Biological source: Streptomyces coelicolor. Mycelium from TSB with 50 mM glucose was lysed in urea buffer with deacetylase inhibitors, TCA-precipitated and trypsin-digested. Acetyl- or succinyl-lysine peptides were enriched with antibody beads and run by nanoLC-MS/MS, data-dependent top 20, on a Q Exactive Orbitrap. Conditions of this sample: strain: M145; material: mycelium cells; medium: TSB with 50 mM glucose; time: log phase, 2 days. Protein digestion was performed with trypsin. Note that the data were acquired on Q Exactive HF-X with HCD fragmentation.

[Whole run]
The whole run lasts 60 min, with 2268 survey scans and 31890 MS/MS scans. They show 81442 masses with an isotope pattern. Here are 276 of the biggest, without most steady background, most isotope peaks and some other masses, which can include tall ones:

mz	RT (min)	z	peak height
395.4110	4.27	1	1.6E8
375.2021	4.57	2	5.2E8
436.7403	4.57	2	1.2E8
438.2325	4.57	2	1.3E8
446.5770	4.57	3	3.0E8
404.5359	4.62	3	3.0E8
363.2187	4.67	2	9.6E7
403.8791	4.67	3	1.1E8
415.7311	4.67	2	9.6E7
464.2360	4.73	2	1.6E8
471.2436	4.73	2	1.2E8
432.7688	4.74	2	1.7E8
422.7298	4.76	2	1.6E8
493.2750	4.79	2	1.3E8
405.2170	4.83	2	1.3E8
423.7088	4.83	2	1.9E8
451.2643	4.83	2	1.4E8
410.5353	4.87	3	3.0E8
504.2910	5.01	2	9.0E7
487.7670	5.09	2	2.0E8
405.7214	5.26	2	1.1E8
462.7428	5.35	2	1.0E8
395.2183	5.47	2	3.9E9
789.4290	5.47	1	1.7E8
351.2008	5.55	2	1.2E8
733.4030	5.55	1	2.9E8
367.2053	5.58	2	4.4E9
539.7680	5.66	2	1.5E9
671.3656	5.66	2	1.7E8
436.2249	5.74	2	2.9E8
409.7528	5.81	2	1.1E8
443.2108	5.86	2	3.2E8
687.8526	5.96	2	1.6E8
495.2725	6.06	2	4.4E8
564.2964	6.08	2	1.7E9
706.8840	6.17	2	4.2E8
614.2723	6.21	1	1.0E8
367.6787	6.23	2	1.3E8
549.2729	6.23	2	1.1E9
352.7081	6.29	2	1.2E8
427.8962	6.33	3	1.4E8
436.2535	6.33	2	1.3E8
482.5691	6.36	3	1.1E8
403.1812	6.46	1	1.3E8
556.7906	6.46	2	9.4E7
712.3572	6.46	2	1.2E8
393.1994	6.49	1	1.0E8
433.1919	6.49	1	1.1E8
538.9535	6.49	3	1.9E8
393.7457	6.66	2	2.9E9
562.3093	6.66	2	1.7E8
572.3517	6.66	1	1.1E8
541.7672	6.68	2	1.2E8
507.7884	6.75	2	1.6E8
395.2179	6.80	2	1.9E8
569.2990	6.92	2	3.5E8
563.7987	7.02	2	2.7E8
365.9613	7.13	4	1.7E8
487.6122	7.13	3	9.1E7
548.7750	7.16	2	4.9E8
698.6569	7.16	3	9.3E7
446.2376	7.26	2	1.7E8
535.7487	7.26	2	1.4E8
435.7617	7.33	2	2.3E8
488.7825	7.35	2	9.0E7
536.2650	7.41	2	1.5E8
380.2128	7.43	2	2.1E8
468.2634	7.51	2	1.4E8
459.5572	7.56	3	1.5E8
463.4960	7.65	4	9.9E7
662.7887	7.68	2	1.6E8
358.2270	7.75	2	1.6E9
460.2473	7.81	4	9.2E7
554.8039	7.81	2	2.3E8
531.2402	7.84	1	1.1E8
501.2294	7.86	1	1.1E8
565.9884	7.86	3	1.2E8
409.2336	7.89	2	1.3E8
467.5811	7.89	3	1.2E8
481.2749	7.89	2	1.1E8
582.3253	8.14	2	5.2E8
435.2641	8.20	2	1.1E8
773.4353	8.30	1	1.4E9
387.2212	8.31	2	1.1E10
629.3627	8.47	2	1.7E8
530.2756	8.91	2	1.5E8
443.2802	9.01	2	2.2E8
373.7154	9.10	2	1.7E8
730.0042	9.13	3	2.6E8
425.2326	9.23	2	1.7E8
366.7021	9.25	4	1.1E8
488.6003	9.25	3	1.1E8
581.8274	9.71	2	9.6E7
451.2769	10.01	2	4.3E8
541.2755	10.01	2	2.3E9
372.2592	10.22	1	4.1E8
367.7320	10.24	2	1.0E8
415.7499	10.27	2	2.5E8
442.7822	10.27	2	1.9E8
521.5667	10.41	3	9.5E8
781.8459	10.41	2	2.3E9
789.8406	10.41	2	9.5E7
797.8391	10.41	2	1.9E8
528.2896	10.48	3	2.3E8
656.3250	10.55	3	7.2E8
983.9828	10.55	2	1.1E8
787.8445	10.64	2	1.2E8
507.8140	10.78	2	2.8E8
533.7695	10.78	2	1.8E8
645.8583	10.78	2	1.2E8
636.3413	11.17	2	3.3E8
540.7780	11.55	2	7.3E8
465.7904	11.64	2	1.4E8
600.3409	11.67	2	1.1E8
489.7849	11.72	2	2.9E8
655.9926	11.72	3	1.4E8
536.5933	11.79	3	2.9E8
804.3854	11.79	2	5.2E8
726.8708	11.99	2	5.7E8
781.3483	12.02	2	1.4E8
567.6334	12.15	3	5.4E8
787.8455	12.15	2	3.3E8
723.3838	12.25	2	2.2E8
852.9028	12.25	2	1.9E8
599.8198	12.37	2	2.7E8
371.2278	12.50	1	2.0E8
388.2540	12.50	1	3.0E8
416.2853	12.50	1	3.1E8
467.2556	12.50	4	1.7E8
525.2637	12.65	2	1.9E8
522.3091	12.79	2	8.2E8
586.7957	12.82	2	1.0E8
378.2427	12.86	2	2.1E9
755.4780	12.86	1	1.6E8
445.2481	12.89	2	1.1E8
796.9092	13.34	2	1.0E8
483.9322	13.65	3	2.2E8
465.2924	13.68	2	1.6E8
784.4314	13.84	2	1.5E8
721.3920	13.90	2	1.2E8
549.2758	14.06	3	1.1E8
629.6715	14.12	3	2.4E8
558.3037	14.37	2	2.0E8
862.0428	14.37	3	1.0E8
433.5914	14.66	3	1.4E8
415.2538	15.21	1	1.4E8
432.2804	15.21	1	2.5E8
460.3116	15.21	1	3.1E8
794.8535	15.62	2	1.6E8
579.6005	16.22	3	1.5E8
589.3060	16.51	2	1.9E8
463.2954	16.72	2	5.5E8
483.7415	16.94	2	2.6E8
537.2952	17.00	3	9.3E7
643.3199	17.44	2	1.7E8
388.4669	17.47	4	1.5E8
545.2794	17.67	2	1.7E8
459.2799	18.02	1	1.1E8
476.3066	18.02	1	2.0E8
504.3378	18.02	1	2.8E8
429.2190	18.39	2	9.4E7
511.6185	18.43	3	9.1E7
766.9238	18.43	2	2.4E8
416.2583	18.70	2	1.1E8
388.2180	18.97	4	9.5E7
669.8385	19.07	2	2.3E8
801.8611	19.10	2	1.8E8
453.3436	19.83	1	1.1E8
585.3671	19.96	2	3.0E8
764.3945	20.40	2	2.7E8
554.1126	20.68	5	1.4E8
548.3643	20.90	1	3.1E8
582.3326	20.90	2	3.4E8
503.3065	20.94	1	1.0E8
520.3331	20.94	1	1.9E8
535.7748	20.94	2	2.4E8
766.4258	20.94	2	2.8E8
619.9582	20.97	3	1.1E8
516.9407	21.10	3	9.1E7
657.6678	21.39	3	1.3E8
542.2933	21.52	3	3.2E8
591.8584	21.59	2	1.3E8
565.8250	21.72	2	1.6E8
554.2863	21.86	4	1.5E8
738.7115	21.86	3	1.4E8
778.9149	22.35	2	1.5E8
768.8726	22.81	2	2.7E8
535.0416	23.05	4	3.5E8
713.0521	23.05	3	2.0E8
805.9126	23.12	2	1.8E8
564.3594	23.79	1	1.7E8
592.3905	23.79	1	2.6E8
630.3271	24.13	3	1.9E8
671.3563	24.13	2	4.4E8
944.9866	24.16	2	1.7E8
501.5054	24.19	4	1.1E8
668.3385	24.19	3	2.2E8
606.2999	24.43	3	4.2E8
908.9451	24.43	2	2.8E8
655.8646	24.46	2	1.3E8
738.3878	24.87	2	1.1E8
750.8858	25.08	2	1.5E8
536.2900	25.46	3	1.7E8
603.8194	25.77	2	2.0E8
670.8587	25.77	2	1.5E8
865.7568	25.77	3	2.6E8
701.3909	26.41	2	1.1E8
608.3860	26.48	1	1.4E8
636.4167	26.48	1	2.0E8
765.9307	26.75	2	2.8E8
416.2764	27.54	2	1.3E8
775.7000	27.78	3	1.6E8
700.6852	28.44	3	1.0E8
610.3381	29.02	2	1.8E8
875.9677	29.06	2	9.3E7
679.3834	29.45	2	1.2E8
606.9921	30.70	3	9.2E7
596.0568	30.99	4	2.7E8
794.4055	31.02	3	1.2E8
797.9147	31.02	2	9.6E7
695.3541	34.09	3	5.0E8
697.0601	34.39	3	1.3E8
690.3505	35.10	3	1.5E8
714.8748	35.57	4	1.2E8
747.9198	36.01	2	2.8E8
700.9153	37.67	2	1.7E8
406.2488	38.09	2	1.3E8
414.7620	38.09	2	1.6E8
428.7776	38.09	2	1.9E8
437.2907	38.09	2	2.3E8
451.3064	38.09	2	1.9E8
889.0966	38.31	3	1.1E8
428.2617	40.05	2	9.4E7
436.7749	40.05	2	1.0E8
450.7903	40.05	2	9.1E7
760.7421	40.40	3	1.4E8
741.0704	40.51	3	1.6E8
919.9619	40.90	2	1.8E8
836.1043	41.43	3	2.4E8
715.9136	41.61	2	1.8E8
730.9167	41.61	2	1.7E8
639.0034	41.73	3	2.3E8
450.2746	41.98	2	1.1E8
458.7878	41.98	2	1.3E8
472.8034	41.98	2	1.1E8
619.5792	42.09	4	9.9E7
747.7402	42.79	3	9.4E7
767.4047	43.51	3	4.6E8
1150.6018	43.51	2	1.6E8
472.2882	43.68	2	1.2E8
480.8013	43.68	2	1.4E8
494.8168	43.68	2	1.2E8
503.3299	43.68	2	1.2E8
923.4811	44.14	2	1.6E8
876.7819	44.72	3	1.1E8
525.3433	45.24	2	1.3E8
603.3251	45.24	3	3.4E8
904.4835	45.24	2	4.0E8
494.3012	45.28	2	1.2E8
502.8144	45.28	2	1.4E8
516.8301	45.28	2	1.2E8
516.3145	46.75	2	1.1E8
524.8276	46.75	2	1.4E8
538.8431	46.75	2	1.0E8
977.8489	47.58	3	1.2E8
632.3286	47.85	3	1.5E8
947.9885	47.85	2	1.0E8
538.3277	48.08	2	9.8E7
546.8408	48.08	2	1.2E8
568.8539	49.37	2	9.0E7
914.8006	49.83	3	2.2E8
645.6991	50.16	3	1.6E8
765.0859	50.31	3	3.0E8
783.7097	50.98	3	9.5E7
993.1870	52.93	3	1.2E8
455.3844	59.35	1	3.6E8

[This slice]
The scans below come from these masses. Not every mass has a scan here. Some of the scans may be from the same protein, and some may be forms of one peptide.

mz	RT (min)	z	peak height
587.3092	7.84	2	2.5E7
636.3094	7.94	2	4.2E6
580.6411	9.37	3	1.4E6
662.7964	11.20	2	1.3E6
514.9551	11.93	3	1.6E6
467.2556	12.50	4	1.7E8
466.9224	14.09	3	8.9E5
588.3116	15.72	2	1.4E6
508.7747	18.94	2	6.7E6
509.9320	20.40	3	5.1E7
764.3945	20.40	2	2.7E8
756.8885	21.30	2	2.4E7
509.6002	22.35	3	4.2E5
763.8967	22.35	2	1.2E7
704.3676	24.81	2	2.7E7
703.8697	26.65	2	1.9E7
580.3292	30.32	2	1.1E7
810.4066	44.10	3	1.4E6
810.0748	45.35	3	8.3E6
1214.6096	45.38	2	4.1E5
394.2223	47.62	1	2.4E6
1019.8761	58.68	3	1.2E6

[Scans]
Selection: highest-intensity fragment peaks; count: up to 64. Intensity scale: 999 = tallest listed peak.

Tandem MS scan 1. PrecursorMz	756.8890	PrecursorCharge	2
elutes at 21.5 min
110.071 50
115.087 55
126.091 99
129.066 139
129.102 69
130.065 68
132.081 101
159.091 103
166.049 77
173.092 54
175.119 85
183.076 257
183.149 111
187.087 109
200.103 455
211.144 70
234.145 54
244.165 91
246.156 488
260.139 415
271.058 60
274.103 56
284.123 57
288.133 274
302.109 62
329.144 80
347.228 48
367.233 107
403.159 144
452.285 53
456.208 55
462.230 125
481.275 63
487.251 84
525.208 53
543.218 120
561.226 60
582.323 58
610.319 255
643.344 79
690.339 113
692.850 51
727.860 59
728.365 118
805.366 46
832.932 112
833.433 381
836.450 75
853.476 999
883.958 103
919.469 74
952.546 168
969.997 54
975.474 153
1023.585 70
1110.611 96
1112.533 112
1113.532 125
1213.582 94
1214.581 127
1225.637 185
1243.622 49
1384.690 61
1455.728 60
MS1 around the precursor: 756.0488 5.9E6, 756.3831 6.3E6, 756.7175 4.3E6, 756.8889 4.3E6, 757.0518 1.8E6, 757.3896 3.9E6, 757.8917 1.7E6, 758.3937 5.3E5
Interpreted peaks: 244.165 = y2 +PK, 487.251 = y4 +NE, 643.344 = y5 +K[Formyl], 853.476 = y7 +PL, 952.546 = y8 +V, 1023.585 = y9 +A, 1110.611 = y10 +S, 1225.637 = y11 +D, 288.133 = b2 +TW, 403.159 = b3 +D, 561.226 = b5 +SA, 129.102 = y1-18, 836.450 = y7-17, 543.218 = b5-18, 260.139 = a2, 274.103 = internal-DSA, 367.233 = internal-PLK[Formyl], 481.275 = internal-PLK[Formyl]N, 610.319 = internal-PLK[Formyl]NE, 159.091 = immonium W
Possible identities:
1) TWDSAVPLK[Formyl]NEPK	90%
Source protein: Possible binding-protein-dependent transport lipoprotein (SCO7399, Q9L178)

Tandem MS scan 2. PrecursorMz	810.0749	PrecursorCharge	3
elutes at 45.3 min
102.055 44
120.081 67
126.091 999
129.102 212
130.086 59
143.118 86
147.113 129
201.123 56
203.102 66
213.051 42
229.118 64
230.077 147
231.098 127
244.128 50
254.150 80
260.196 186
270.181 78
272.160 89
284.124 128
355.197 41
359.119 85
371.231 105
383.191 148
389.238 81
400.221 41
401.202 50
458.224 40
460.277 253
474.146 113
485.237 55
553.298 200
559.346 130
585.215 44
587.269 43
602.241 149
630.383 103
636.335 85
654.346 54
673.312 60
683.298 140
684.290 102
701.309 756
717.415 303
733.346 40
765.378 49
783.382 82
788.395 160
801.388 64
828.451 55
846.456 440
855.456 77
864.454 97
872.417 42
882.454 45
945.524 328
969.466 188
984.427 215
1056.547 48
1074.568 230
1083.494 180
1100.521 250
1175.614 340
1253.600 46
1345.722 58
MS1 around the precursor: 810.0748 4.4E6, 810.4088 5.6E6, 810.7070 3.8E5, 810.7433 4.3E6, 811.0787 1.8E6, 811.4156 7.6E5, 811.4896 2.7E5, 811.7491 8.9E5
Interpreted peaks: 147.113 = y1 +K, 260.196 = y2 +L, 389.238 = y3 +E, 460.277 = y4 +A, 559.346 = y5 +V, 630.383 = y6 +A, 717.415 = y7 +S, 846.456 = y8 +E, 945.524 = y9 +V, 1074.568 = y10 +E, 1175.614 = y11 +T, 1345.722 = y12 +K[Acetyl], 864.454 = y16(2+), 230.077 = b2 +DN, 359.119 = b3 +E, 474.146 = b4 +D, 602.241 = b5 +K, 701.309 = b6 +V, 984.427 = b9 +PGE, 1083.494 = b10 +V, 1253.600 = b11 +K[Acetyl], 129.102 = y1-18, 130.086 = y1-17, 371.231 = y3-18, 828.451 = y8-18, 1056.547 = y10-18, 855.456 = y16-18(2+), 213.051 = b2-17, 585.215 = b5-17, 683.298 = b6-18, 684.290 = b6-17, 733.346 = b13-18(2+), 673.312 = a6, 201.123 = internal-EV-28, 203.102 = internal-TE-28, 229.118 = internal-EV, 231.098 = internal-TE, 244.128 = internal-DK, 254.150 = internal-VPG, 270.181 = internal-VK[Acetyl], 272.160 = internal-K[Acetyl]T, 284.124 = internal-PGE, 383.191 = internal-VPGE, 401.202 = internal-K[Acetyl]TE, 553.298 = internal-PGEVK[Acetyl], 654.346 = internal-PGEVK[Acetyl]T, 102.055 = immonium E, 126.091 = immonium K(ac)-17, 143.118 = immonium K(ac)
Possible identities:
1) DNEDKVPGEVK[Acetyl]TEVESAVAELK	99%
Source protein: Chaperone protein DnaK (dnaK, Q05558)

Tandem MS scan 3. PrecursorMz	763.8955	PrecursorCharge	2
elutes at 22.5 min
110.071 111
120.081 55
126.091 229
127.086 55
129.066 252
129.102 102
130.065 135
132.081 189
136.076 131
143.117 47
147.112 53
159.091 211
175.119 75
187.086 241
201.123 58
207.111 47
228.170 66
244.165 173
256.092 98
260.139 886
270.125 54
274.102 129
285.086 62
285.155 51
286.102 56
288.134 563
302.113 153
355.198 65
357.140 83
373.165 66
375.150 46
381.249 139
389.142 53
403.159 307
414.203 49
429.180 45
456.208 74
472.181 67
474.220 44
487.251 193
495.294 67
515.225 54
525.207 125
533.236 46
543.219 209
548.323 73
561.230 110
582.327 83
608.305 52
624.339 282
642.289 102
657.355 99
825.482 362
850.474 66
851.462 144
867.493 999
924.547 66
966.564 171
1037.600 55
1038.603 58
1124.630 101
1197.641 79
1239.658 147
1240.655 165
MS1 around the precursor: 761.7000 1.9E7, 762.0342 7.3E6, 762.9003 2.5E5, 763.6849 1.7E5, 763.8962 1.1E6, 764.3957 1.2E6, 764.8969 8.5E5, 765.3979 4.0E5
Compared with scan 1, the neutral mass is about 14.01 Da heavier. Recurring here: that scan's b2, b3, b5, y2 and y4. Shifted by that mass: scan 1's y5 to 657.355, y7 to 867.493, y8 to 966.564, y9 to 1037.600, y10 to 1124.630.
Interpreted peaks: 147.112 = y1 +K, 244.165 = y2 +P, 487.251 = y4 +NE, 657.355 = y5 +K[Acetyl], 867.493 = y7 +PL, 966.564 = y8 +V, 1037.600 = y9 +A, 1124.630 = y10 +S, 1239.658 = y11 +D, 288.134 = b2 +TW, 403.159 = b3 +D, 561.230 = b5 +SA, 129.102 = y1-18, 355.198 = y3-18, 270.125 = b2-18, 472.181 = b4-18, 543.219 = b5-18, 642.289 = b6-18, 260.139 = a2, 533.236 = a5, 256.092 = internal-DSA-18, 274.102 = internal-DSA, 285.155 = internal-K[Acetyl]N, 302.113 = internal-WD, 381.249 = internal-PLK[Acetyl], 389.142 = internal-WDS, 495.294 = internal-PLK[Acetyl]N, 624.339 = internal-PLK[Acetyl]NE, 126.091 = immonium K(ac)-17, 143.117 = immonium K(ac), 159.091 = immonium W, 1038.603 = y9 isotope, 1240.655 = y11 isotope
Possible identities:
1) TWDSAVPLK[Acetyl]NEPK	99%
Source protein: Possible binding-protein-dependent transport lipoprotein (SCO7399, Q9L178)

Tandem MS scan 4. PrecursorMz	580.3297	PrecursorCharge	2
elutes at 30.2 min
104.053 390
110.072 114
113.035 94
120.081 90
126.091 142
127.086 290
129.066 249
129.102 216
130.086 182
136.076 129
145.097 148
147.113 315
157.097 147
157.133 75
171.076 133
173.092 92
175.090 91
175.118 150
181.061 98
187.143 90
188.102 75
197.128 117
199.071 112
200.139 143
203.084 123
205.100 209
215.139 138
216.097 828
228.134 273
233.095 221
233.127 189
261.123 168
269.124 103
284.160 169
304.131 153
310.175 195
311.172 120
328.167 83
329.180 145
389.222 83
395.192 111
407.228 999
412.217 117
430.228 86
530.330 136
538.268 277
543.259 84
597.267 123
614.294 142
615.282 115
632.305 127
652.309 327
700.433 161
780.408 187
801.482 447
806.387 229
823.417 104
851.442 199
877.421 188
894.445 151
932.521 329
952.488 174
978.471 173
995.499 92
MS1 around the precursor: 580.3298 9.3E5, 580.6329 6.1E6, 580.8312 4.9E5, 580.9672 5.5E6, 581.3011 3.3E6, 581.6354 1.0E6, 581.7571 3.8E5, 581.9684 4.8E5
Interpreted peaks: 175.118 = y1 +R, 530.330 = y4 +LIE, 700.433 = y5 +K[Acetyl], 801.482 = y6 +T, 932.521 = y7 +M, 228.134 = b3 +GGI, 200.139 = a3, 104.053 = immonium M, 126.091 = immonium K(ac)-17
Possible identities:
1) GGIMTK[Acetyl]LIER	85%
Source protein: Chaperone protein DnaK (dnaK, Q05558)

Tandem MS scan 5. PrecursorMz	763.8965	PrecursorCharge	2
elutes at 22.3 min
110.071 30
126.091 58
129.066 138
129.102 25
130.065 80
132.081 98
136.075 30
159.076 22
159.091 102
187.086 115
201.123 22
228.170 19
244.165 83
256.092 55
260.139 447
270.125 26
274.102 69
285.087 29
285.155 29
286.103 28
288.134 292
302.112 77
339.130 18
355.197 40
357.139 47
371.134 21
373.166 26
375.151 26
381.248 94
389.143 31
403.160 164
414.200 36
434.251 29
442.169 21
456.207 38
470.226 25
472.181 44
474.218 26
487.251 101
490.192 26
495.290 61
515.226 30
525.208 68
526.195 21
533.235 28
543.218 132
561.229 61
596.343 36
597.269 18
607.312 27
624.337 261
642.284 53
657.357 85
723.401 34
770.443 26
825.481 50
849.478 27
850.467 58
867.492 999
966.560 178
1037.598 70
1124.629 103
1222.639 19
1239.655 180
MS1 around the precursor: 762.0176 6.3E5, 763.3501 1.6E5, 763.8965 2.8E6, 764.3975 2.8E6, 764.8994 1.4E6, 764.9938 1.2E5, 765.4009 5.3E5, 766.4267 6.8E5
The same precursor as scan 3 and at about the same time. The peaks in common include that scan's y2, y4, y5, y7, y8, y9, y10 and y11.
Interpreted peaks: 244.165 = y2 +PK, 487.251 = y4 +NE, 657.357 = y5 +K[Acetyl], 770.443 = y6 +L, 867.492 = y7 +P, 434.251 = y7(2+), 966.560 = y8 +V, 1037.598 = y9 +A, 1124.629 = y10 +S, 1239.655 = y11 +D, 288.134 = b2 +TW, 403.160 = b3 +D, 490.192 = b4 +S, 561.229 = b5 +A, 129.102 = y1-18, 355.197 = y3-18, 470.226 = y4-17, 849.478 = y7-18, 850.467 = y7-17, 1222.639 = y11-17, 270.125 = b2-18, 472.181 = b4-18, 543.218 = b5-18, 642.284 = b6-18, 260.139 = a2, 533.235 = a5, 159.076 = internal-SA, 256.092 = internal-DSA-18, 274.102 = internal-DSA, 285.155 = internal-K[Acetyl]N, 302.112 = internal-WD, 371.134 = internal-WDS-18, 381.248 = internal-PLK[Acetyl], 389.143 = internal-WDS, 414.200 = internal-K[Acetyl]NE, 495.290 = internal-PLK[Acetyl]N, 624.337 = internal-PLK[Acetyl]NE, 126.091 = immonium K(ac)-17, 159.091 = immonium W
Possible identities:
1) TWDSAVPLK[Acetyl]NEPK	99%
Source protein: Possible binding-protein-dependent transport lipoprotein (SCO7399, Q9L178)

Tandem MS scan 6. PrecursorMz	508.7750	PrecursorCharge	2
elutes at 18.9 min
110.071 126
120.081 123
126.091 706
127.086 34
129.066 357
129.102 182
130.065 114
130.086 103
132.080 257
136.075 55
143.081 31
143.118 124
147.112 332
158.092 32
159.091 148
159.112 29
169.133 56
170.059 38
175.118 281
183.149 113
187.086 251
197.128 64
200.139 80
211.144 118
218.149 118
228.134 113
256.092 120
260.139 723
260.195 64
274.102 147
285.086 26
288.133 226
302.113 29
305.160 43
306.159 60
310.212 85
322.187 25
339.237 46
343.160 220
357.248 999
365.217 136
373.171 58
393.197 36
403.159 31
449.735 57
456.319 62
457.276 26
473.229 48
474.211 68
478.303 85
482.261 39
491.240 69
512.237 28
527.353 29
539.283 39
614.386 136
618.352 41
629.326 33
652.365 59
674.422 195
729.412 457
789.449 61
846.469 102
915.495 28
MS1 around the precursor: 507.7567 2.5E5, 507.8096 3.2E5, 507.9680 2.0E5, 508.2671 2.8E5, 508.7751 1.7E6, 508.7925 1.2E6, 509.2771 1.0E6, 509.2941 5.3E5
Against scan 1, this peptide measures about 496.23 Da lighter. The peaks in common include scan 1's b2 and b3. Moved by the same mass: scan 1's y5 to 147.112 (y1 here), y7 to 357.248 (y3 here), y8 to 456.319 (y4 here), y9 to 527.353 (y5 here), y10 to 614.386 (y6 here).
Interpreted peaks: 147.112 = y1 +K, 260.195 = y2 +L, 357.248 = y3 +P, 456.319 = y4 +V, 527.353 = y5 +A, 614.386 = y6 +S, 729.412 = y7 +D, 915.495 = y8 +W, 288.133 = b2 +TW, 403.159 = b3 +D, 129.102 = y1-18, 130.086 = y1-17, 339.237 = y3-18, 449.735 = y8-17(2+), 260.139 = a2, 169.133 = internal-VP-28, 183.149 = internal-PL-28, 197.128 = internal-VP, 211.144 = internal-PL, 256.092 = internal-DSA-18, 274.102 = internal-DSA, 302.113 = internal-WD, 310.212 = internal-VPL, 373.171 = internal-DSAV, 159.091 = immonium W
Possible identities:
1) TWDSAVPLK	99%
Source protein: Possible binding-protein-dependent transport lipoprotein (SCO7399, Q9L178)

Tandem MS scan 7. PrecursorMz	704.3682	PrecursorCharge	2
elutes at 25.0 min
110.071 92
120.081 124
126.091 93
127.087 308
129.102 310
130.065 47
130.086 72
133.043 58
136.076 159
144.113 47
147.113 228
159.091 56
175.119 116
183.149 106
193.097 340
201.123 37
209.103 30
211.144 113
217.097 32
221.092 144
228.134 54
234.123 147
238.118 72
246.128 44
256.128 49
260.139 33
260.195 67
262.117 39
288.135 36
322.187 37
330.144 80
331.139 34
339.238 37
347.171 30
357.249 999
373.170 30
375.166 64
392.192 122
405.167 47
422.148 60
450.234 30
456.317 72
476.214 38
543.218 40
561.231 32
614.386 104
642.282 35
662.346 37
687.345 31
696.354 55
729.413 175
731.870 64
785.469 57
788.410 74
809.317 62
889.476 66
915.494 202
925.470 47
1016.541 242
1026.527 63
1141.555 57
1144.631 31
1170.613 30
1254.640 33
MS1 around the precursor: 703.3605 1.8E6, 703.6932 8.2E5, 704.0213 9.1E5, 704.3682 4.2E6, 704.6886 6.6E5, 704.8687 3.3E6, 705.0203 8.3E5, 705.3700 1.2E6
Interpreted peaks: 147.113 = y1 +K, 260.195 = y2 +L, 357.249 = y3 +P, 456.317 = y4 +V, 614.386 = y6 +SA, 729.413 = y7 +D, 915.494 = y8 +W, 1016.541 = y9 +T, 221.092 = b2 +GY, 476.214 = b8(2+), 129.102 = y1-18, 130.086 = y1-17, 339.238 = y3-18, 193.097 = a2, 183.149 = internal-PL-28, 211.144 = internal-PL, 260.139 = internal-TW-28, 288.135 = internal-TW, 373.170 = internal-DSAV, 126.091 = immonium K(ac)-17, 136.076 = immonium Y, 159.091 = immonium W
Possible identities:
1) GYK[Acetyl]TWDSAVPLK selected as M+1	99%
Source protein: Possible binding-protein-dependent transport lipoprotein (SCO7399, Q9L178)

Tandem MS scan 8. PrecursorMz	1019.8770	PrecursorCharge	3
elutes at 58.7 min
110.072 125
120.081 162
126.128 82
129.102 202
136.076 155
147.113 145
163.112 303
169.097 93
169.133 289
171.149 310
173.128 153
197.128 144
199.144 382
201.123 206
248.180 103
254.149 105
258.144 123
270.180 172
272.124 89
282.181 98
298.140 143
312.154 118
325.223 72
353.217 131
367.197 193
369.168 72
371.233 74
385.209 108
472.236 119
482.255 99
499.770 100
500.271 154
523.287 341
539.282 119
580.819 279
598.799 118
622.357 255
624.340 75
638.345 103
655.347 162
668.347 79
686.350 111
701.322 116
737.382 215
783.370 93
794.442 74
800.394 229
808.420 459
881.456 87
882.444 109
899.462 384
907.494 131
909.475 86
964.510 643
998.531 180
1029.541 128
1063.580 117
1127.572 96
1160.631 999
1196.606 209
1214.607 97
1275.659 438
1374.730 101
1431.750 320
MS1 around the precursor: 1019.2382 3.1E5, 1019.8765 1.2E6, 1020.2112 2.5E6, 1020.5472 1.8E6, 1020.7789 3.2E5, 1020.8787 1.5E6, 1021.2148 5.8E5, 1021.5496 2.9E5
Interpreted peaks: 147.113 = y1 +K, 367.197 = y3 +GY, 523.287 = y4 +K[Formyl], 622.357 = y5 +V, 737.382 = y6 +D, 808.420 = y7 +A, 907.494 = y8 +V, 964.510 = y9 +G, 1063.580 = y10 +V, 1160.631 = y11 +P, 580.819 = y11(2+), 1275.659 = y12 +D, 1374.730 = y13 +V, 1431.750 = y14 +G, 199.144 = b2 +VV, 270.180 = b3 +A, 371.233 = b4 +T, 500.271 = b5 +E, 686.350 = b6 +W, 800.394 = b7 +N, 899.462 = b8 +V, 998.531 = b9 +V, 1127.572 = b10 +E, 1214.607 = b11 +S, 129.102 = y1-18, 353.217 = b4-18, 668.347 = b6-18, 783.370 = b7-17, 881.456 = b8-18, 882.444 = b8-17, 1196.606 = b11-18, 171.149 = a2, 169.133 = internal-PV-28, 173.128 = internal-SL-28, 197.128 = internal-PV, 201.123 = internal-SL, 254.149 = internal-PVG, 258.144 = internal-SLG, 272.124 = internal-GVD, 312.154 = internal-VDP, 385.209 = internal-LGVD, 539.282 = internal-PVGVAD, 136.076 = immonium Y
Possible identities:
1) VVATEWNVVESLVSLGVDPVGVADVK[Formyl]GYK	90%
Source protein: Possible binding-protein-dependent transport lipoprotein (SCO7399, Q9L178)

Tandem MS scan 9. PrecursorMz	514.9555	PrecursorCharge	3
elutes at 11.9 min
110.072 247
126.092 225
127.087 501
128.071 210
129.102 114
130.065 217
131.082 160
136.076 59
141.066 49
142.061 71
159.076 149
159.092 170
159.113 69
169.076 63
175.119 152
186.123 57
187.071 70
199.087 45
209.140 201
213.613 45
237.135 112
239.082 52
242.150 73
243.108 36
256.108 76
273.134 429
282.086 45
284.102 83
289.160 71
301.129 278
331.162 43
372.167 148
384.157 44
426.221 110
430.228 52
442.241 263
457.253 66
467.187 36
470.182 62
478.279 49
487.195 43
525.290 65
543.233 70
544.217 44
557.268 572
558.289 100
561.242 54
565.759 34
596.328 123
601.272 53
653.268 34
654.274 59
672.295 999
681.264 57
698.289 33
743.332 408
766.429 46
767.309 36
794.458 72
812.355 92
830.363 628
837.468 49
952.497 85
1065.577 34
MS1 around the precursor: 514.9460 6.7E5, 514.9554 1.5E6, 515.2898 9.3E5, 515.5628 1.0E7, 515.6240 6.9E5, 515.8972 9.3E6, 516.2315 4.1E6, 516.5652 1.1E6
Interpreted peaks: 175.119 = y1 +R, 289.160 = y3 +GG, 426.221 = y4 +H, 213.613 = y4(2+), 525.290 = y5 +V, 596.328 = y6 +A, 766.429 = y7 +K[Acetyl], 837.468 = y8 +A, 952.497 = y9 +D, 1065.577 = y10 +L, 237.135 = b2 +HV, 478.279 = b5 +GAL, 209.140 = a2, 110.072 = immonium H, 126.092 = immonium K(ac)-17
Possible identities:
1) HVGALLDAK[Acetyl]AVHGGR	99%
Source protein: ABC transporter ATP-binding subunit (SCO5393, Q9K4B8)

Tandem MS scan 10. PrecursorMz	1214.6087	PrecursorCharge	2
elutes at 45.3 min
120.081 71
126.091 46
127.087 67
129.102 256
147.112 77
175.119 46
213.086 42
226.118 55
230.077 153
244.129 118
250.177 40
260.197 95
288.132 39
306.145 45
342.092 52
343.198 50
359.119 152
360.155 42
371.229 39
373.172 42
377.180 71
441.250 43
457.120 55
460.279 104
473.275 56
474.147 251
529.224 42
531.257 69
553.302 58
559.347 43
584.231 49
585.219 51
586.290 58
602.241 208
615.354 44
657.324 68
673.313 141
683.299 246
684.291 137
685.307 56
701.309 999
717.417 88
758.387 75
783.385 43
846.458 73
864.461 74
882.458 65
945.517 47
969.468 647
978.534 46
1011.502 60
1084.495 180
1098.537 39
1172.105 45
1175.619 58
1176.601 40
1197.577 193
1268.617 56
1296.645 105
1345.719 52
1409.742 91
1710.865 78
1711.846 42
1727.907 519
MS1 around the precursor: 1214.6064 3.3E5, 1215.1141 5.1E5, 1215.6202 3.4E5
Same neutral mass as scan 2, at another charge and at about the same time. Recurring here: scan 2's y4, y5, y7, y8, y9, y11, y12 and y16(2+).
Interpreted peaks: 147.112 = y1 +K, 260.197 = y2 +L, 460.279 = y4 +AE, 559.347 = y5 +V, 717.417 = y7 +SA, 846.458 = y8 +E, 945.517 = y9 +V, 1175.619 = y11 +TE, 1345.719 = y12 +K[Acetyl], 1727.907 = y16, 864.461 = y16(2+), 230.077 = b2 +DN, 359.119 = b3 +E, 474.147 = b4 +D, 602.241 = b5 +K, 701.309 = b6 +V, 129.102 = y1-18, 371.229 = y3-18, 1710.865 = y16-17, 342.092 = b3-17, 457.120 = b4-17, 584.231 = b5-18, 585.219 = b5-17, 683.299 = b6-18, 684.291 = b6-17, 673.313 = a6, 244.129 = internal-DK, 343.198 = internal-DKV, 373.172 = internal-EDK, 553.302 = internal-PGEVK[Acetyl], 126.091 = immonium K(ac)-17
Possible identities:
1) DNEDKVPGEVK[Acetyl]TEVESAVAELK	99%
Source protein: Chaperone protein DnaK (dnaK, Q05558)

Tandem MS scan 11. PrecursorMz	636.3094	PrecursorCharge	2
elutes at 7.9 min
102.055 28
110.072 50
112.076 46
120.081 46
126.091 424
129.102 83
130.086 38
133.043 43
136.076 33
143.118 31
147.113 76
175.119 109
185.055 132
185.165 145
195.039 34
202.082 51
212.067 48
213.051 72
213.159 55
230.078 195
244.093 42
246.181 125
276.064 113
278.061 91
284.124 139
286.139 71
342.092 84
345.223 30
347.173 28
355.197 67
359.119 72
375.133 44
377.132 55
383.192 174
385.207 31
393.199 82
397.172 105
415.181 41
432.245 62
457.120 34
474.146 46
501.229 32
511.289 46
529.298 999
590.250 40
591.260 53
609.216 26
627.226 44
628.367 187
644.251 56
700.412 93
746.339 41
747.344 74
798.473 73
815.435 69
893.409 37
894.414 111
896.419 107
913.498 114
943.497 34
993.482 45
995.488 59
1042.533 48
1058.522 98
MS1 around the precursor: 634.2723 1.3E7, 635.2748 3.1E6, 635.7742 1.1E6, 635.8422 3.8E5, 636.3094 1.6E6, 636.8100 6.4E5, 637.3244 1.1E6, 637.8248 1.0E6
Against scan 10, the neutral mass is about 1156.60 Da lighter. Recurring here: that scan's b2, b3, b4 and y1.
Interpreted peaks: 147.113 = y1 +K, 246.181 = y2 +V, 432.245 = y4 +GE, 529.298 = y5 +P, 628.367 = y6 +V, 798.473 = y7 +K[Acetyl], 913.498 = y8 +D, 1042.533 = y9 +E, 230.078 = b2 +DN, 359.119 = b3 +E, 474.146 = b4 +D, 644.251 = b5 +K[Acetyl], 129.102 = y1-18, 130.086 = y1-17, 511.289 = y5-18, 212.067 = b2-18, 213.051 = b2-17, 342.092 = b3-17, 457.120 = b4-17, 627.226 = b5-17, 202.082 = a2, 244.093 = internal-NE, 284.124 = internal-PGE, 286.139 = internal-DK[Acetyl], 383.192 = internal-VPGE, 385.207 = internal-DK[Acetyl]V, 397.172 = internal-EDK[Acetyl]-18, 415.181 = internal-EDK[Acetyl], 102.055 = immonium E, 126.091 = immonium K(ac)-17, 143.118 = immonium K(ac)
Possible identities:
1) DNEDK[Acetyl]VPGEVK	99%
Source protein: Chaperone protein DnaK (dnaK, Q05558)

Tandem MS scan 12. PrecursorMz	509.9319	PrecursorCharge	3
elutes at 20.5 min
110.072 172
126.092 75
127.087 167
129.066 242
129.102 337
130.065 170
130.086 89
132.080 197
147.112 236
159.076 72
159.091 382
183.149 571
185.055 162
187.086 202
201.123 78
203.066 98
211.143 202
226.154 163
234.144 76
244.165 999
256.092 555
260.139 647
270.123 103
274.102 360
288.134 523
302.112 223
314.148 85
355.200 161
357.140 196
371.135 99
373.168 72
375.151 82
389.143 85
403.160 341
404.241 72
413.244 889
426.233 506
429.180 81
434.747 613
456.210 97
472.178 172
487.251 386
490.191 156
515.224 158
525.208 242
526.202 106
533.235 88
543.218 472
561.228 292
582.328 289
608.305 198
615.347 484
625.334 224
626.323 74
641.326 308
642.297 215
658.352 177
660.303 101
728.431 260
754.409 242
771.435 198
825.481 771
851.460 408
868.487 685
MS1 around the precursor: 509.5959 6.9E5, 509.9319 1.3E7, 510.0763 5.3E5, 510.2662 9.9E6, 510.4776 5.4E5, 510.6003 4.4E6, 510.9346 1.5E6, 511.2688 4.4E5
Relative to scan 5, this peptide measures about 1.00 Da heavier. The peaks in common include that scan's b2, b3, b4, b5, y2 and y4. Shifted by that mass, divided by the ion's charge: that scan's y5 to 658.352, y6 to 771.435, y7 to 868.487, y7(2+) to 434.747.
Interpreted peaks: 147.112 = y1 +K, 244.165 = y2 +P, 487.251 = y4 +NE, 658.352 = y5 +K[Carbamyl], 771.435 = y6 +L, 868.487 = y7 +P, 434.747 = y7(2+), 288.134 = b2 +TW, 403.160 = b3 +D, 490.191 = b4 +S, 561.228 = b5 +A, 660.303 = b6 +V, 129.102 = y1-18, 130.086 = y1-17, 226.154 = y2-18, 355.200 = y3-18, 641.326 = y5-17, 754.409 = y6-17, 851.460 = y7-17, 426.233 = y7-17(2+), 270.123 = b2-18, 472.178 = b4-18, 543.218 = b5-18, 260.139 = a2, 533.235 = a5, 159.076 = internal-SA, 183.149 = internal-PL-28, 185.055 = internal-DS-18, 203.066 = internal-DS, 211.143 = internal-PL, 256.092 = internal-DSA-18, 274.102 = internal-DSA, 302.112 = internal-WD, 371.135 = internal-WDS-18, 373.168 = internal-DSAV, 389.143 = internal-WDS, 159.091 = immonium W
Possible identities:
1) TWDSAVPLK[Carbamyl]NEPK	90%
Source protein: Possible binding-protein-dependent transport lipoprotein (SCO7399, Q9L178)

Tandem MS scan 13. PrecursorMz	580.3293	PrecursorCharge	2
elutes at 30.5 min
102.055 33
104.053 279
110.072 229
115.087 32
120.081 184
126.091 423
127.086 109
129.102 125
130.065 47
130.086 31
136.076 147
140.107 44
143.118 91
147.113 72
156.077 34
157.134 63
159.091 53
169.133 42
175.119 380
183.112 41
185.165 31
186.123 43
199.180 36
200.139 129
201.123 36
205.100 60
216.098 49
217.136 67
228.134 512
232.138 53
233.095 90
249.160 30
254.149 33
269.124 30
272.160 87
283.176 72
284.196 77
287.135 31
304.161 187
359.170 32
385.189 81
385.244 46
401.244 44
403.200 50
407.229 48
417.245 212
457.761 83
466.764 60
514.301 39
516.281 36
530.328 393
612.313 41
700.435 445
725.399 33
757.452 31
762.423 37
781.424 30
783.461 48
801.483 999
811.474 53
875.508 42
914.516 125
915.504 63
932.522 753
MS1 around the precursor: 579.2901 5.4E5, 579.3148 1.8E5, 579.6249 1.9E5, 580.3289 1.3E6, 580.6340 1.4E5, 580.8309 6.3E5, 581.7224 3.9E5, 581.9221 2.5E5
The same precursor as scan 4 and at about the same time. The peaks in common include scan 4's b3, y1, y4, y5, y6 and y7.
Interpreted peaks: 175.119 = y1 +R, 304.161 = y2 +E, 417.245 = y3 +I, 530.328 = y4 +L, 700.435 = y5 +K[Acetyl], 801.483 = y6 +T, 401.244 = y6(2+), 932.522 = y7 +M, 466.764 = y7(2+), 228.134 = b3 +GGI, 359.170 = b4 +M, 287.135 = y2-17, 914.516 = y7-18, 915.504 = y7-17, 457.761 = y7-18(2+), 514.301 = y8-18(2+), 612.313 = b6-18, 725.399 = b7-18, 200.139 = a3, 205.100 = internal-MT-28, 233.095 = internal-MT, 254.149 = internal-TK[Acetyl]-18, 272.160 = internal-TK[Acetyl], 284.196 = internal-K[Acetyl]L, 385.189 = internal-MTK[Acetyl]-18, 385.244 = internal-TK[Acetyl]L, 403.200 = internal-MTK[Acetyl], 516.281 = internal-IMTK[Acetyl], 102.055 = immonium E, 104.053 = immonium M, 126.091 = immonium K(ac)-17, 143.118 = immonium K(ac)
Possible identities:
1) GGIMTK[Acetyl]LIER	99%
Source protein: Chaperone protein DnaK (dnaK, Q05558)

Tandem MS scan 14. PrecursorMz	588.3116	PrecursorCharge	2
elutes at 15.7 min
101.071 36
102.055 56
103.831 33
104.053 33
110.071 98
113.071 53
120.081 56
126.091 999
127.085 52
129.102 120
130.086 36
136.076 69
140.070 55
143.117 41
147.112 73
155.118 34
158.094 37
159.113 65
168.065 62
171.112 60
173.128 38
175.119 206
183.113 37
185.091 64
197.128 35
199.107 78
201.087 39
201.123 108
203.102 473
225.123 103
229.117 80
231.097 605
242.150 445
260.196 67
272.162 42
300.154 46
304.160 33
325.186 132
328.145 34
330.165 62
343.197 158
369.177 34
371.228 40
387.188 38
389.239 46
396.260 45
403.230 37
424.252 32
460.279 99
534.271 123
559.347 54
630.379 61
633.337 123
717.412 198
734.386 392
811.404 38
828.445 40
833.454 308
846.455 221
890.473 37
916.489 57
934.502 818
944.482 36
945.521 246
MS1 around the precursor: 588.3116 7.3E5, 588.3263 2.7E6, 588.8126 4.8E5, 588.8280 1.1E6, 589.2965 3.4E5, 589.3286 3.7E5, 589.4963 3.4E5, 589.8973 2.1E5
Compared with scan 10, the neutral mass is about 1252.59 Da lighter. The peaks in common include that scan's y1, y2, y4, y5, y7, y8 and y9.
Interpreted peaks: 147.112 = y1 +K, 260.196 = y2 +L, 389.239 = y3 +E, 460.279 = y4 +A, 559.347 = y5 +V, 630.379 = y6 +A, 717.412 = y7 +S, 846.455 = y8 +E, 945.521 = y9 +V, 231.097 = b2 +TE, 330.165 = b3 +V, 129.102 = y1-18, 130.086 = y1-17, 371.228 = y3-18, 828.445 = y8-18, 203.102 = a2, 242.150 = internal-AVA, 300.154 = internal-VAE, 387.188 = internal-VESA, 102.055 = immonium E
Possible identities:
1) TEVESAVAELK	99%
Source protein: Chaperone protein DnaK (dnaK, Q05558)

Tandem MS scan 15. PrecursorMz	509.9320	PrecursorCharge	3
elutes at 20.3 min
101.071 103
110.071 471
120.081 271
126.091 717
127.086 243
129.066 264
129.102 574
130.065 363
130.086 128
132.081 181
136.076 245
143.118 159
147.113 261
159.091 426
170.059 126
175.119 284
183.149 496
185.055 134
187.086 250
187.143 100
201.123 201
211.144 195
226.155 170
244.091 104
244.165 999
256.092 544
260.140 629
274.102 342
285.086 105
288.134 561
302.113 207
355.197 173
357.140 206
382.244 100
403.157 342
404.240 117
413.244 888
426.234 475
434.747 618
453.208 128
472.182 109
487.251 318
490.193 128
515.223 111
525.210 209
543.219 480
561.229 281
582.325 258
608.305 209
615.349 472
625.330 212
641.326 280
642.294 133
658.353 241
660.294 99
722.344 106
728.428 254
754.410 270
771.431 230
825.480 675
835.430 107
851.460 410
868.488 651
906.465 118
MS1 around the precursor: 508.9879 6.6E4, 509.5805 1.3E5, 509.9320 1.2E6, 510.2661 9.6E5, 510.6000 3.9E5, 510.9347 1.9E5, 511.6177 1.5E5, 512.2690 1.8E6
The same precursor as scan 12 and at about the same time. Recurring here: scan 12's b6, y1, y2, y4, y5, y6, y7 and y7(2+).
Interpreted peaks: 147.113 = y1 +K, 244.165 = y2 +P, 487.251 = y4 +NE, 658.353 = y5 +K[Carbamyl], 771.431 = y6 +L, 868.488 = y7 +P, 434.747 = y7(2+), 288.134 = b2 +TW, 403.157 = b3 +D, 490.193 = b4 +S, 561.229 = b5 +A, 660.294 = b6 +V, 129.102 = y1-18, 130.086 = y1-17, 226.155 = y2-18, 355.197 = y3-18, 641.326 = y5-17, 754.410 = y6-17, 851.460 = y7-17, 426.234 = y7-17(2+), 472.182 = b4-18, 543.219 = b5-18, 260.140 = a2, 183.149 = internal-PL-28, 211.144 = internal-PL, 244.091 = internal-NE, 256.092 = internal-DSA-18, 274.102 = internal-DSA, 302.113 = internal-WD, 382.244 = internal-PLK[Carbamyl], 625.330 = internal-PLK[Carbamyl]NE, 159.091 = immonium W
Possible identities:
1) TWDSAVPLK[Carbamyl]NEPK	90%
Source protein: Possible binding-protein-dependent transport lipoprotein (SCO7399, Q9L178)

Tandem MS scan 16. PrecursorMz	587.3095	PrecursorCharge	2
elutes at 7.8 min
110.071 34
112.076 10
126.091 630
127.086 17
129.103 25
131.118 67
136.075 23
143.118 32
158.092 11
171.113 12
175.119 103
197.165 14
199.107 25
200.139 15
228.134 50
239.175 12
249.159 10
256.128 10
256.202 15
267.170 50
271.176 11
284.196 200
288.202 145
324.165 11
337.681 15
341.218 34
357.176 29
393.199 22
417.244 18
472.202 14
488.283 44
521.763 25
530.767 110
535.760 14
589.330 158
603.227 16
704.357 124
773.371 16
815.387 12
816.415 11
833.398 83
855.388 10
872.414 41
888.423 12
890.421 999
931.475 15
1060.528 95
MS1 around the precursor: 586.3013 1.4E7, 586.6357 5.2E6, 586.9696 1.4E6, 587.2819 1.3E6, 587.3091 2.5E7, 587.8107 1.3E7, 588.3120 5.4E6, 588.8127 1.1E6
Interpreted peaks: 175.119 = y1 +R, 288.202 = y2 +I, 417.244 = y3 +E, 488.283 = y4 +A, 589.330 = y5 +T, 704.357 = y6 +D, 833.398 = y7 +E, 890.421 = y8 +G, 1060.528 = y9 +K[Acetyl], 530.767 = y9(2+), 284.196 = b2 +LK[Acetyl], 341.218 = b3 +G, 158.092 = y1-17, 271.176 = y2-17, 815.387 = y7-18, 872.414 = y8-18, 521.763 = y9-18(2+), 267.170 = b2-17, 256.202 = a2, 200.139 = internal-K[Acetyl]G-28, 228.134 = internal-K[Acetyl]G, 357.176 = internal-K[Acetyl]GE, 472.202 = internal-K[Acetyl]GED, 126.091 = immonium K(ac)-17, 143.118 = immonium K(ac)
Possible identities:
1) LK[Acetyl]GEDTAEIR	99%
Source protein: Chaperone protein DnaK (dnaK, Q05558)

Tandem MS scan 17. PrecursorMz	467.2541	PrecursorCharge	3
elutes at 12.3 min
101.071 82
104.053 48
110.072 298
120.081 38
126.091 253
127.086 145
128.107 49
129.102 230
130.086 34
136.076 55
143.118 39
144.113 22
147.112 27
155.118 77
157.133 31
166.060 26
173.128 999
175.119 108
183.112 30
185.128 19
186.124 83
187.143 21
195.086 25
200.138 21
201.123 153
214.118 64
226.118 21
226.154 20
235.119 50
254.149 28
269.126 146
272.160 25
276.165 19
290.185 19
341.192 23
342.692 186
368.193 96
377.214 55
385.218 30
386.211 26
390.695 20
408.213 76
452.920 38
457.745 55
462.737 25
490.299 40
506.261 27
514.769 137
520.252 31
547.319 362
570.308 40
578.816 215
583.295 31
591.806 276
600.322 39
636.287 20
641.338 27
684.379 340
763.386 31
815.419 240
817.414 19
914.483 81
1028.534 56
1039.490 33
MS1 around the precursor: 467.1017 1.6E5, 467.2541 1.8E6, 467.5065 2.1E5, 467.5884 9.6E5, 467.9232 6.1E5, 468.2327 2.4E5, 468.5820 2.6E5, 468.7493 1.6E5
Interpreted peaks: 175.119 = y1 +R, 276.165 = y2 +T, 377.214 = y3 +T, 490.299 = y4 +L, 547.319 = y5 +G, 684.379 = y6 +H, 342.692 = y6(2+), 815.419 = y7 +M, 408.213 = y7(2+), 914.483 = y8 +V, 457.745 = y8(2+), 1028.534 = y9 +N, 514.769 = y9(2+), 201.123 = b2 +TV, 506.261 = y9-17(2+), 183.112 = b2-18, 173.128 = a2, 186.124 = internal-NV-28, 195.086 = internal-HG, 214.118 = internal-NV, 254.149 = internal-GLT-18, 272.160 = internal-GLT, 104.053 = immonium M, 110.072 = immonium H, 126.091 = immonium K(ac)-17, 143.118 = immonium K(ac)
Possible identities:
1) TVK[Acetyl]NVMHGLTTR selected as M+1	90%
Source protein: Response regulator (SCO4261, Q9K4F1)

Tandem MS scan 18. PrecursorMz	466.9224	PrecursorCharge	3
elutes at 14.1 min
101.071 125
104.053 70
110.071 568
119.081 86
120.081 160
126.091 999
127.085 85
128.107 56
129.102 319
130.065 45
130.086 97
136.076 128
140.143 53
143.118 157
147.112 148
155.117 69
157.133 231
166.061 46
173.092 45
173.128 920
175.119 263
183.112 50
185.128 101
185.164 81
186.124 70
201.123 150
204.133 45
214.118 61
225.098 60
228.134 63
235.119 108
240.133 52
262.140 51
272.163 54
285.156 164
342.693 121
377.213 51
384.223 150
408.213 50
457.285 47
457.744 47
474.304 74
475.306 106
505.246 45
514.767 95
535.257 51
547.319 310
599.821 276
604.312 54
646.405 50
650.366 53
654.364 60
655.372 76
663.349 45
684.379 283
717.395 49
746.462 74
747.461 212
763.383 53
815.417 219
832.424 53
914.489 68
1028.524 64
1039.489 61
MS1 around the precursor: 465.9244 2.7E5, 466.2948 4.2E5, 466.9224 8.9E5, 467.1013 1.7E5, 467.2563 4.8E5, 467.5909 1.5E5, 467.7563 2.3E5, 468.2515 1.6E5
Interpreted peaks: 175.119 = y1 +R, 377.213 = y3 +TT, 547.319 = y5 +GL, 684.379 = y6 +H, 342.693 = y6(2+), 815.417 = y7 +M, 408.213 = y7(2+), 914.489 = y8 +V, 457.744 = y8(2+), 1028.524 = y9 +N, 514.767 = y9(2+), 599.821 = y10(2+) +K[Acetyl], 201.123 = b2 +TV, 183.112 = b2-18, 604.312 = b11-17(2+), 173.128 = a2, 186.124 = internal-NV-28, 214.118 = internal-NV, 272.163 = internal-GLT, 285.156 = internal-K[Acetyl]N, 384.223 = internal-VK[Acetyl]N, 104.053 = immonium M, 110.071 = immonium H, 126.091 = immonium K(ac)-17, 143.118 = immonium K(ac)
Possible identities:
1) TVK[Acetyl]NVMHGLTTR	99%
Source protein: Response regulator (SCO4261, Q9K4F1)

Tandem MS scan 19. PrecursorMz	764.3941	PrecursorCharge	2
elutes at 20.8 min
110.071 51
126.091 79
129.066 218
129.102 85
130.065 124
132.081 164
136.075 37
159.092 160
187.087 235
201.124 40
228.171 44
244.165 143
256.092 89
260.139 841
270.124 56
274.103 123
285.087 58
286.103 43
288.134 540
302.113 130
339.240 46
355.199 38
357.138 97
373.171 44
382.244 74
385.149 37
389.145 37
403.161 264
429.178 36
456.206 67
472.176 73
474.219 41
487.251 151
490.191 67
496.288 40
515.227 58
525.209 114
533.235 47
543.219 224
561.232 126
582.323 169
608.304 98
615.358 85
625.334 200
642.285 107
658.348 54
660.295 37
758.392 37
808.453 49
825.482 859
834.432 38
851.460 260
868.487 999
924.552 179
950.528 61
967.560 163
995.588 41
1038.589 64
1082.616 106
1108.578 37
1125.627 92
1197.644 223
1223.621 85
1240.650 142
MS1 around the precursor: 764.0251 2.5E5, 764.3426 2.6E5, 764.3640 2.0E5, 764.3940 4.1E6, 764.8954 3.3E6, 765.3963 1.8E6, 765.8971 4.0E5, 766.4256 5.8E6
Same neutral mass as scan 12, in a different charge state and at about the same time. Shared peaks include scan 12's b3, b4, b5, b6, y2, y4, y5 and y7.
Interpreted peaks: 244.165 = y2 +PK, 487.251 = y4 +NE, 658.348 = y5 +K[Carbamyl], 868.487 = y7 +PL, 967.560 = y8 +V, 1038.589 = y9 +A, 1125.627 = y10 +S, 1240.650 = y11 +D, 288.134 = b2 +TW, 403.161 = b3 +D, 490.191 = b4 +S, 561.232 = b5 +A, 660.295 = b6 +V, 129.102 = y1-18, 355.199 = y3-18, 851.460 = y7-17, 950.528 = y8-17, 1223.621 = y11-17, 270.124 = b2-18, 385.149 = b3-18, 472.176 = b4-18, 543.219 = b5-18, 642.285 = b6-18, 260.139 = a2, 533.235 = a5, 256.092 = internal-DSA-18, 274.103 = internal-DSA, 302.113 = internal-WD, 373.171 = internal-DSAV, 382.244 = internal-PLK[Carbamyl], 389.145 = internal-WDS, 496.288 = internal-PLK[Carbamyl]N, 625.334 = internal-PLK[Carbamyl]NE, 159.092 = immonium W
Possible identities:
1) TWDSAVPLK[Carbamyl]NEPK	90%
Source protein: Possible binding-protein-dependent transport lipoprotein (SCO7399, Q9L178)

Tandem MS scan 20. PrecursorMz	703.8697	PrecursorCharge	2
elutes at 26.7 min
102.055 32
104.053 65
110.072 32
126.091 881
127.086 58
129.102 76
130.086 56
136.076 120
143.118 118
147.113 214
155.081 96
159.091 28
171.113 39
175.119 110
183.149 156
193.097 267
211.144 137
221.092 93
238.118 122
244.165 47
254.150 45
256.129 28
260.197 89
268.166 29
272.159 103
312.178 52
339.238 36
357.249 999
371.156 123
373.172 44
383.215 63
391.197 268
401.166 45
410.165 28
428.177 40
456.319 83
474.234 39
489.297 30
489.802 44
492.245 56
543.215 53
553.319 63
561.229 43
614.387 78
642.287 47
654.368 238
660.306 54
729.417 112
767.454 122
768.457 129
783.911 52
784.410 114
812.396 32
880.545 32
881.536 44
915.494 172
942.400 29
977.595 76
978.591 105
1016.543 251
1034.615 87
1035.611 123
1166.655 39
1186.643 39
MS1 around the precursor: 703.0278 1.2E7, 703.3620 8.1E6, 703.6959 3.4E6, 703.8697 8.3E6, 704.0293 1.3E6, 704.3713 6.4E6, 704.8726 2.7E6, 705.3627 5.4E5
Compared with scan 6, this peptide measures about 390.19 Da heavier. Recurring here: that scan's y1, y2, y3, y4, y6, y7 and y8.
Interpreted peaks: 147.113 = y1 +K, 260.197 = y2 +L, 357.249 = y3 +P, 456.319 = y4 +V, 614.387 = y6 +SA, 729.417 = y7 +D, 915.494 = y8 +W, 1016.543 = y9 +T, 1186.643 = y10 +K[Acetyl], 221.092 = b2 +GY, 391.197 = b3 +K[Acetyl], 492.245 = b4 +T, 129.102 = y1-18, 130.086 = y1-17, 339.238 = y3-18, 474.234 = b4-18, 193.097 = a2, 171.113 = internal-AV, 183.149 = internal-PL-28, 211.144 = internal-PL, 244.165 = internal-K[Acetyl]T-28, 254.150 = internal-K[Acetyl]T-18, 268.166 = internal-AVP, 272.159 = internal-K[Acetyl]T, 373.172 = internal-DSAV, 126.091 = immonium K(ac)-17, 136.076 = immonium Y, 143.118 = immonium K(ac), 159.091 = immonium W
Possible identities:
1) GYK[Acetyl]TWDSAVPLK	99%
Source protein: Possible binding-protein-dependent transport lipoprotein (SCO7399, Q9L178)

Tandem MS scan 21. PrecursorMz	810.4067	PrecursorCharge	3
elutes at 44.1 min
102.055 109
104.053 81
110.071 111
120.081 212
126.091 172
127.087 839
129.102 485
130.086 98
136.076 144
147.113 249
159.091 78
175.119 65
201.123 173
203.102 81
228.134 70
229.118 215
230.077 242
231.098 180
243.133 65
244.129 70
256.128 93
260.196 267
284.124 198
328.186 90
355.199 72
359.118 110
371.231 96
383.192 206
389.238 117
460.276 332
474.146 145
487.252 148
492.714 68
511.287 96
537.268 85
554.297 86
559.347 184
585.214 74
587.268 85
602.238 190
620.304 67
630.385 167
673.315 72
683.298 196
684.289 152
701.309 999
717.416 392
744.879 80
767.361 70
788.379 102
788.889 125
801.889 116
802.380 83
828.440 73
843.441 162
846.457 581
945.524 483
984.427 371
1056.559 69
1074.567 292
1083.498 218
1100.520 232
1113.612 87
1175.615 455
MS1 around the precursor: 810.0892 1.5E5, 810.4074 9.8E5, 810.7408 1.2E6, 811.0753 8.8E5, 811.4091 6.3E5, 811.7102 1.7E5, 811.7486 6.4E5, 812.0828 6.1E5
Interpreted peaks: 147.113 = y1 +K, 260.196 = y2 +L, 389.238 = y3 +E, 460.276 = y4 +A, 559.347 = y5 +V, 630.385 = y6 +A, 717.416 = y7 +S, 846.457 = y8 +E, 945.524 = y9 +V, 1074.567 = y10 +E, 1175.615 = y11 +T, 230.077 = b2 +DN, 359.118 = b3 +E, 474.146 = b4 +D, 602.238 = b5 +K, 701.309 = b6 +V, 984.427 = b9 +PGE, 492.714 = b9(2+), 1083.498 = b10 +V, 129.102 = y1-18, 130.086 = y1-17, 371.231 = y3-18, 828.440 = y8-18, 1056.559 = y10-18, 585.214 = b5-17, 683.298 = b6-18, 684.289 = b6-17, 673.315 = a6, 201.123 = internal-EV-28, 203.102 = internal-TE-28, 229.118 = internal-EV, 231.098 = internal-TE, 243.133 = internal-EL, 244.129 = internal-DK, 284.124 = internal-PGE, 383.192 = internal-VPGE, 102.055 = immonium E, 126.091 = immonium K(ac)-17
Possible identities:
1) DNEDKVPGEVK[Acetyl]TEVESAVAELK selected as M+1	99%
Source protein: Chaperone protein DnaK (dnaK, Q05558)

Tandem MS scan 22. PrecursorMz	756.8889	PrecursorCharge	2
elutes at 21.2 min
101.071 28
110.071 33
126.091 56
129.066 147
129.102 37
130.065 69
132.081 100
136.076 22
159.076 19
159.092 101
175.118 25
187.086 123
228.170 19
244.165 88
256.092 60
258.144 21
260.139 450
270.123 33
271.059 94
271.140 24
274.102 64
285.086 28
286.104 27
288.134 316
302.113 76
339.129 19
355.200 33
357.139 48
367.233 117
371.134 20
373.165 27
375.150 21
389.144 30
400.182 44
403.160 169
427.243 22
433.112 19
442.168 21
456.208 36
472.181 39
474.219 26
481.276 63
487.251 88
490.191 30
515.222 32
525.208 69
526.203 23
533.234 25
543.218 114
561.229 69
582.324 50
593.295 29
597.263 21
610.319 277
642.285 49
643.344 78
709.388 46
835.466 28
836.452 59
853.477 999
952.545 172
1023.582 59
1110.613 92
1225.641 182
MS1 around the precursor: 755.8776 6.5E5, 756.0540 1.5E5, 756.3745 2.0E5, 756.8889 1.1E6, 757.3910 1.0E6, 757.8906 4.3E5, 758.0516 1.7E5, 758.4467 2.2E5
The same precursor as scan 1 and at about the same time. Shared peaks include scan 1's y2, y4, y5, y7, y8, y9, y10 and y11.
Interpreted peaks: 244.165 = y2 +PK, 487.251 = y4 +NE, 643.344 = y5 +K[Formyl], 853.477 = y7 +PL, 427.243 = y7(2+), 952.545 = y8 +V, 1023.582 = y9 +A, 1110.613 = y10 +S, 1225.641 = y11 +D, 288.134 = b2 +TW, 403.160 = b3 +D, 490.191 = b4 +S, 561.229 = b5 +A, 129.102 = y1-18, 355.200 = y3-18, 835.466 = y7-18, 836.452 = y7-17, 270.123 = b2-18, 472.181 = b4-18, 543.218 = b5-18, 642.285 = b6-18, 260.139 = a2, 533.234 = a5, 159.076 = internal-SA, 256.092 = internal-DSA-18, 258.144 = internal-SAV, 271.140 = internal-K[Formyl]N, 274.102 = internal-DSA, 302.113 = internal-WD, 367.233 = internal-PLK[Formyl], 371.134 = internal-WDS-18, 389.144 = internal-WDS, 400.182 = internal-K[Formyl]NE, 481.276 = internal-PLK[Formyl]N, 610.319 = internal-PLK[Formyl]NE, 159.092 = immonium W
Possible identities:
1) TWDSAVPLK[Formyl]NEPK	90%
Source protein: Possible binding-protein-dependent transport lipoprotein (SCO7399, Q9L178)

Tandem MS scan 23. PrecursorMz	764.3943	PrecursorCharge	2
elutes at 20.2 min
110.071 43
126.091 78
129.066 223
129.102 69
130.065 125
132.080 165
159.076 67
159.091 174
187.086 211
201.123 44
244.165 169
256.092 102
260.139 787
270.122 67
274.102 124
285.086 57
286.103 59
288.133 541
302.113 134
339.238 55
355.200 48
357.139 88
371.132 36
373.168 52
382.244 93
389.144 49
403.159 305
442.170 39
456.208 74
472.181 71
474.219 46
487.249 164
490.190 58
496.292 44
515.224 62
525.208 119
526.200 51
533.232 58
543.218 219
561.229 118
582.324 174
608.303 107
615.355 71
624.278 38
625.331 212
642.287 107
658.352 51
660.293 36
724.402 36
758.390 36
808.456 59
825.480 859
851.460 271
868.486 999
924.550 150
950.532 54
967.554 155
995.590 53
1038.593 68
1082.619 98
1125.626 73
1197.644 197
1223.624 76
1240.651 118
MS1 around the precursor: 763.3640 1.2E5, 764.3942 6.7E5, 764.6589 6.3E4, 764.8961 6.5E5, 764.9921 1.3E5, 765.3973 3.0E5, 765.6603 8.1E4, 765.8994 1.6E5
Same neutral mass as scan 15, in a different charge state and at about the same time. Recurring here: scan 15's b3, b4, b5, b6, y2, y4, y5 and y7.
Interpreted peaks: 244.165 = y2 +PK, 487.249 = y4 +NE, 658.352 = y5 +K[Carbamyl], 868.486 = y7 +PL, 967.554 = y8 +V, 1038.593 = y9 +A, 1125.626 = y10 +S, 1240.651 = y11 +D, 288.133 = b2 +TW, 403.159 = b3 +D, 490.190 = b4 +S, 561.229 = b5 +A, 660.293 = b6 +V, 129.102 = y1-18, 355.200 = y3-18, 851.460 = y7-17, 950.532 = y8-17, 1223.624 = y11-17, 270.122 = b2-18, 472.181 = b4-18, 543.218 = b5-18, 642.287 = b6-18, 260.139 = a2, 533.232 = a5, 159.076 = internal-SA, 256.092 = internal-DSA-18, 274.102 = internal-DSA, 302.113 = internal-WD, 371.132 = internal-WDS-18, 373.168 = internal-DSAV, 382.244 = internal-PLK[Carbamyl], 389.144 = internal-WDS, 625.331 = internal-PLK[Carbamyl]NE, 159.091 = immonium W
Possible identities:
1) TWDSAVPLK[Carbamyl]NEPK	90%
Source protein: Possible binding-protein-dependent transport lipoprotein (SCO7399, Q9L178)

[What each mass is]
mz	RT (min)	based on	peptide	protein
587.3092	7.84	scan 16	LK[Acetyl]GEDTAEIR	dnaK
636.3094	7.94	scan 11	DNEDK[Acetyl]VPGEVK	dnaK
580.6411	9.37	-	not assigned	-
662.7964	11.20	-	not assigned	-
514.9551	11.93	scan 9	HVGALLDAK[Acetyl]AVHGGR	ABC transporter ATP-binding subunit (Q9K4B8)
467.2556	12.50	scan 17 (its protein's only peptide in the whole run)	TVK[Acetyl]NVMHGLTTR selected as M+1	Response regulator (Q9K4F1) (rests on one peptide)
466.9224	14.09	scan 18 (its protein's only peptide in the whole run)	TVK[Acetyl]NVMHGLTTR	Response regulator (Q9K4F1) (rests on one peptide)
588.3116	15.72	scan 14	TEVESAVAELK	dnaK
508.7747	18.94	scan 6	TWDSAVPLK	Possible binding-protein-dependent transport lipoprotein (Q9L178)
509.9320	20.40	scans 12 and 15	TWDSAVPLK[Carbamyl]NEPK	Possible binding-protein-dependent transport lipoprotein (Q9L178)
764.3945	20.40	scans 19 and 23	TWDSAVPLK[Carbamyl]NEPK	Possible binding-protein-dependent transport lipoprotein (Q9L178)
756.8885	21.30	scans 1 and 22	TWDSAVPLK[Formyl]NEPK	Possible binding-protein-dependent transport lipoprotein (Q9L178)
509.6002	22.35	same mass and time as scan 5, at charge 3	TWDSAVPLK[Acetyl]NEPK	Possible binding-protein-dependent transport lipoprotein (Q9L178)
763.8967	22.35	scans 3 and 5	TWDSAVPLK[Acetyl]NEPK	Possible binding-protein-dependent transport lipoprotein (Q9L178)
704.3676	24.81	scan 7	GYK[Acetyl]TWDSAVPLK selected as M+1	Possible binding-protein-dependent transport lipoprotein (Q9L178)
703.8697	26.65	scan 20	GYK[Acetyl]TWDSAVPLK	Possible binding-protein-dependent transport lipoprotein (Q9L178)
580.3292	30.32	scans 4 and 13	GGIMTK[Acetyl]LIER	dnaK
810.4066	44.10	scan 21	DNEDKVPGEVK[Acetyl]TEVESAVAELK selected as M+1	dnaK
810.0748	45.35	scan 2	DNEDKVPGEVK[Acetyl]TEVESAVAELK	dnaK
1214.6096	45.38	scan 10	DNEDKVPGEVK[Acetyl]TEVESAVAELK	dnaK
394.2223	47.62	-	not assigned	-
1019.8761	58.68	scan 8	VVATEWNVVESLVSLGVDPVGVADVK[Formyl]GYK	Possible binding-protein-dependent transport lipoprotein (Q9L178)

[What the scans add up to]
- Scans 1, 3, 5, 6, 7, 8, 12, 15, 19, 20, 22 and 23: 4 peptides of Possible binding-protein-dependent transport lipoprotein (SCO7399, Q9L178). These scans cover residues 58-99 of its 327 residues.
- Scans 2, 4, 10, 11, 13, 14, 16 and 21: 5 peptides of Chaperone protein DnaK (dnaK, Q05558). These scans cover residues 376-385, 523-544 and 547-556 of its 618 residues.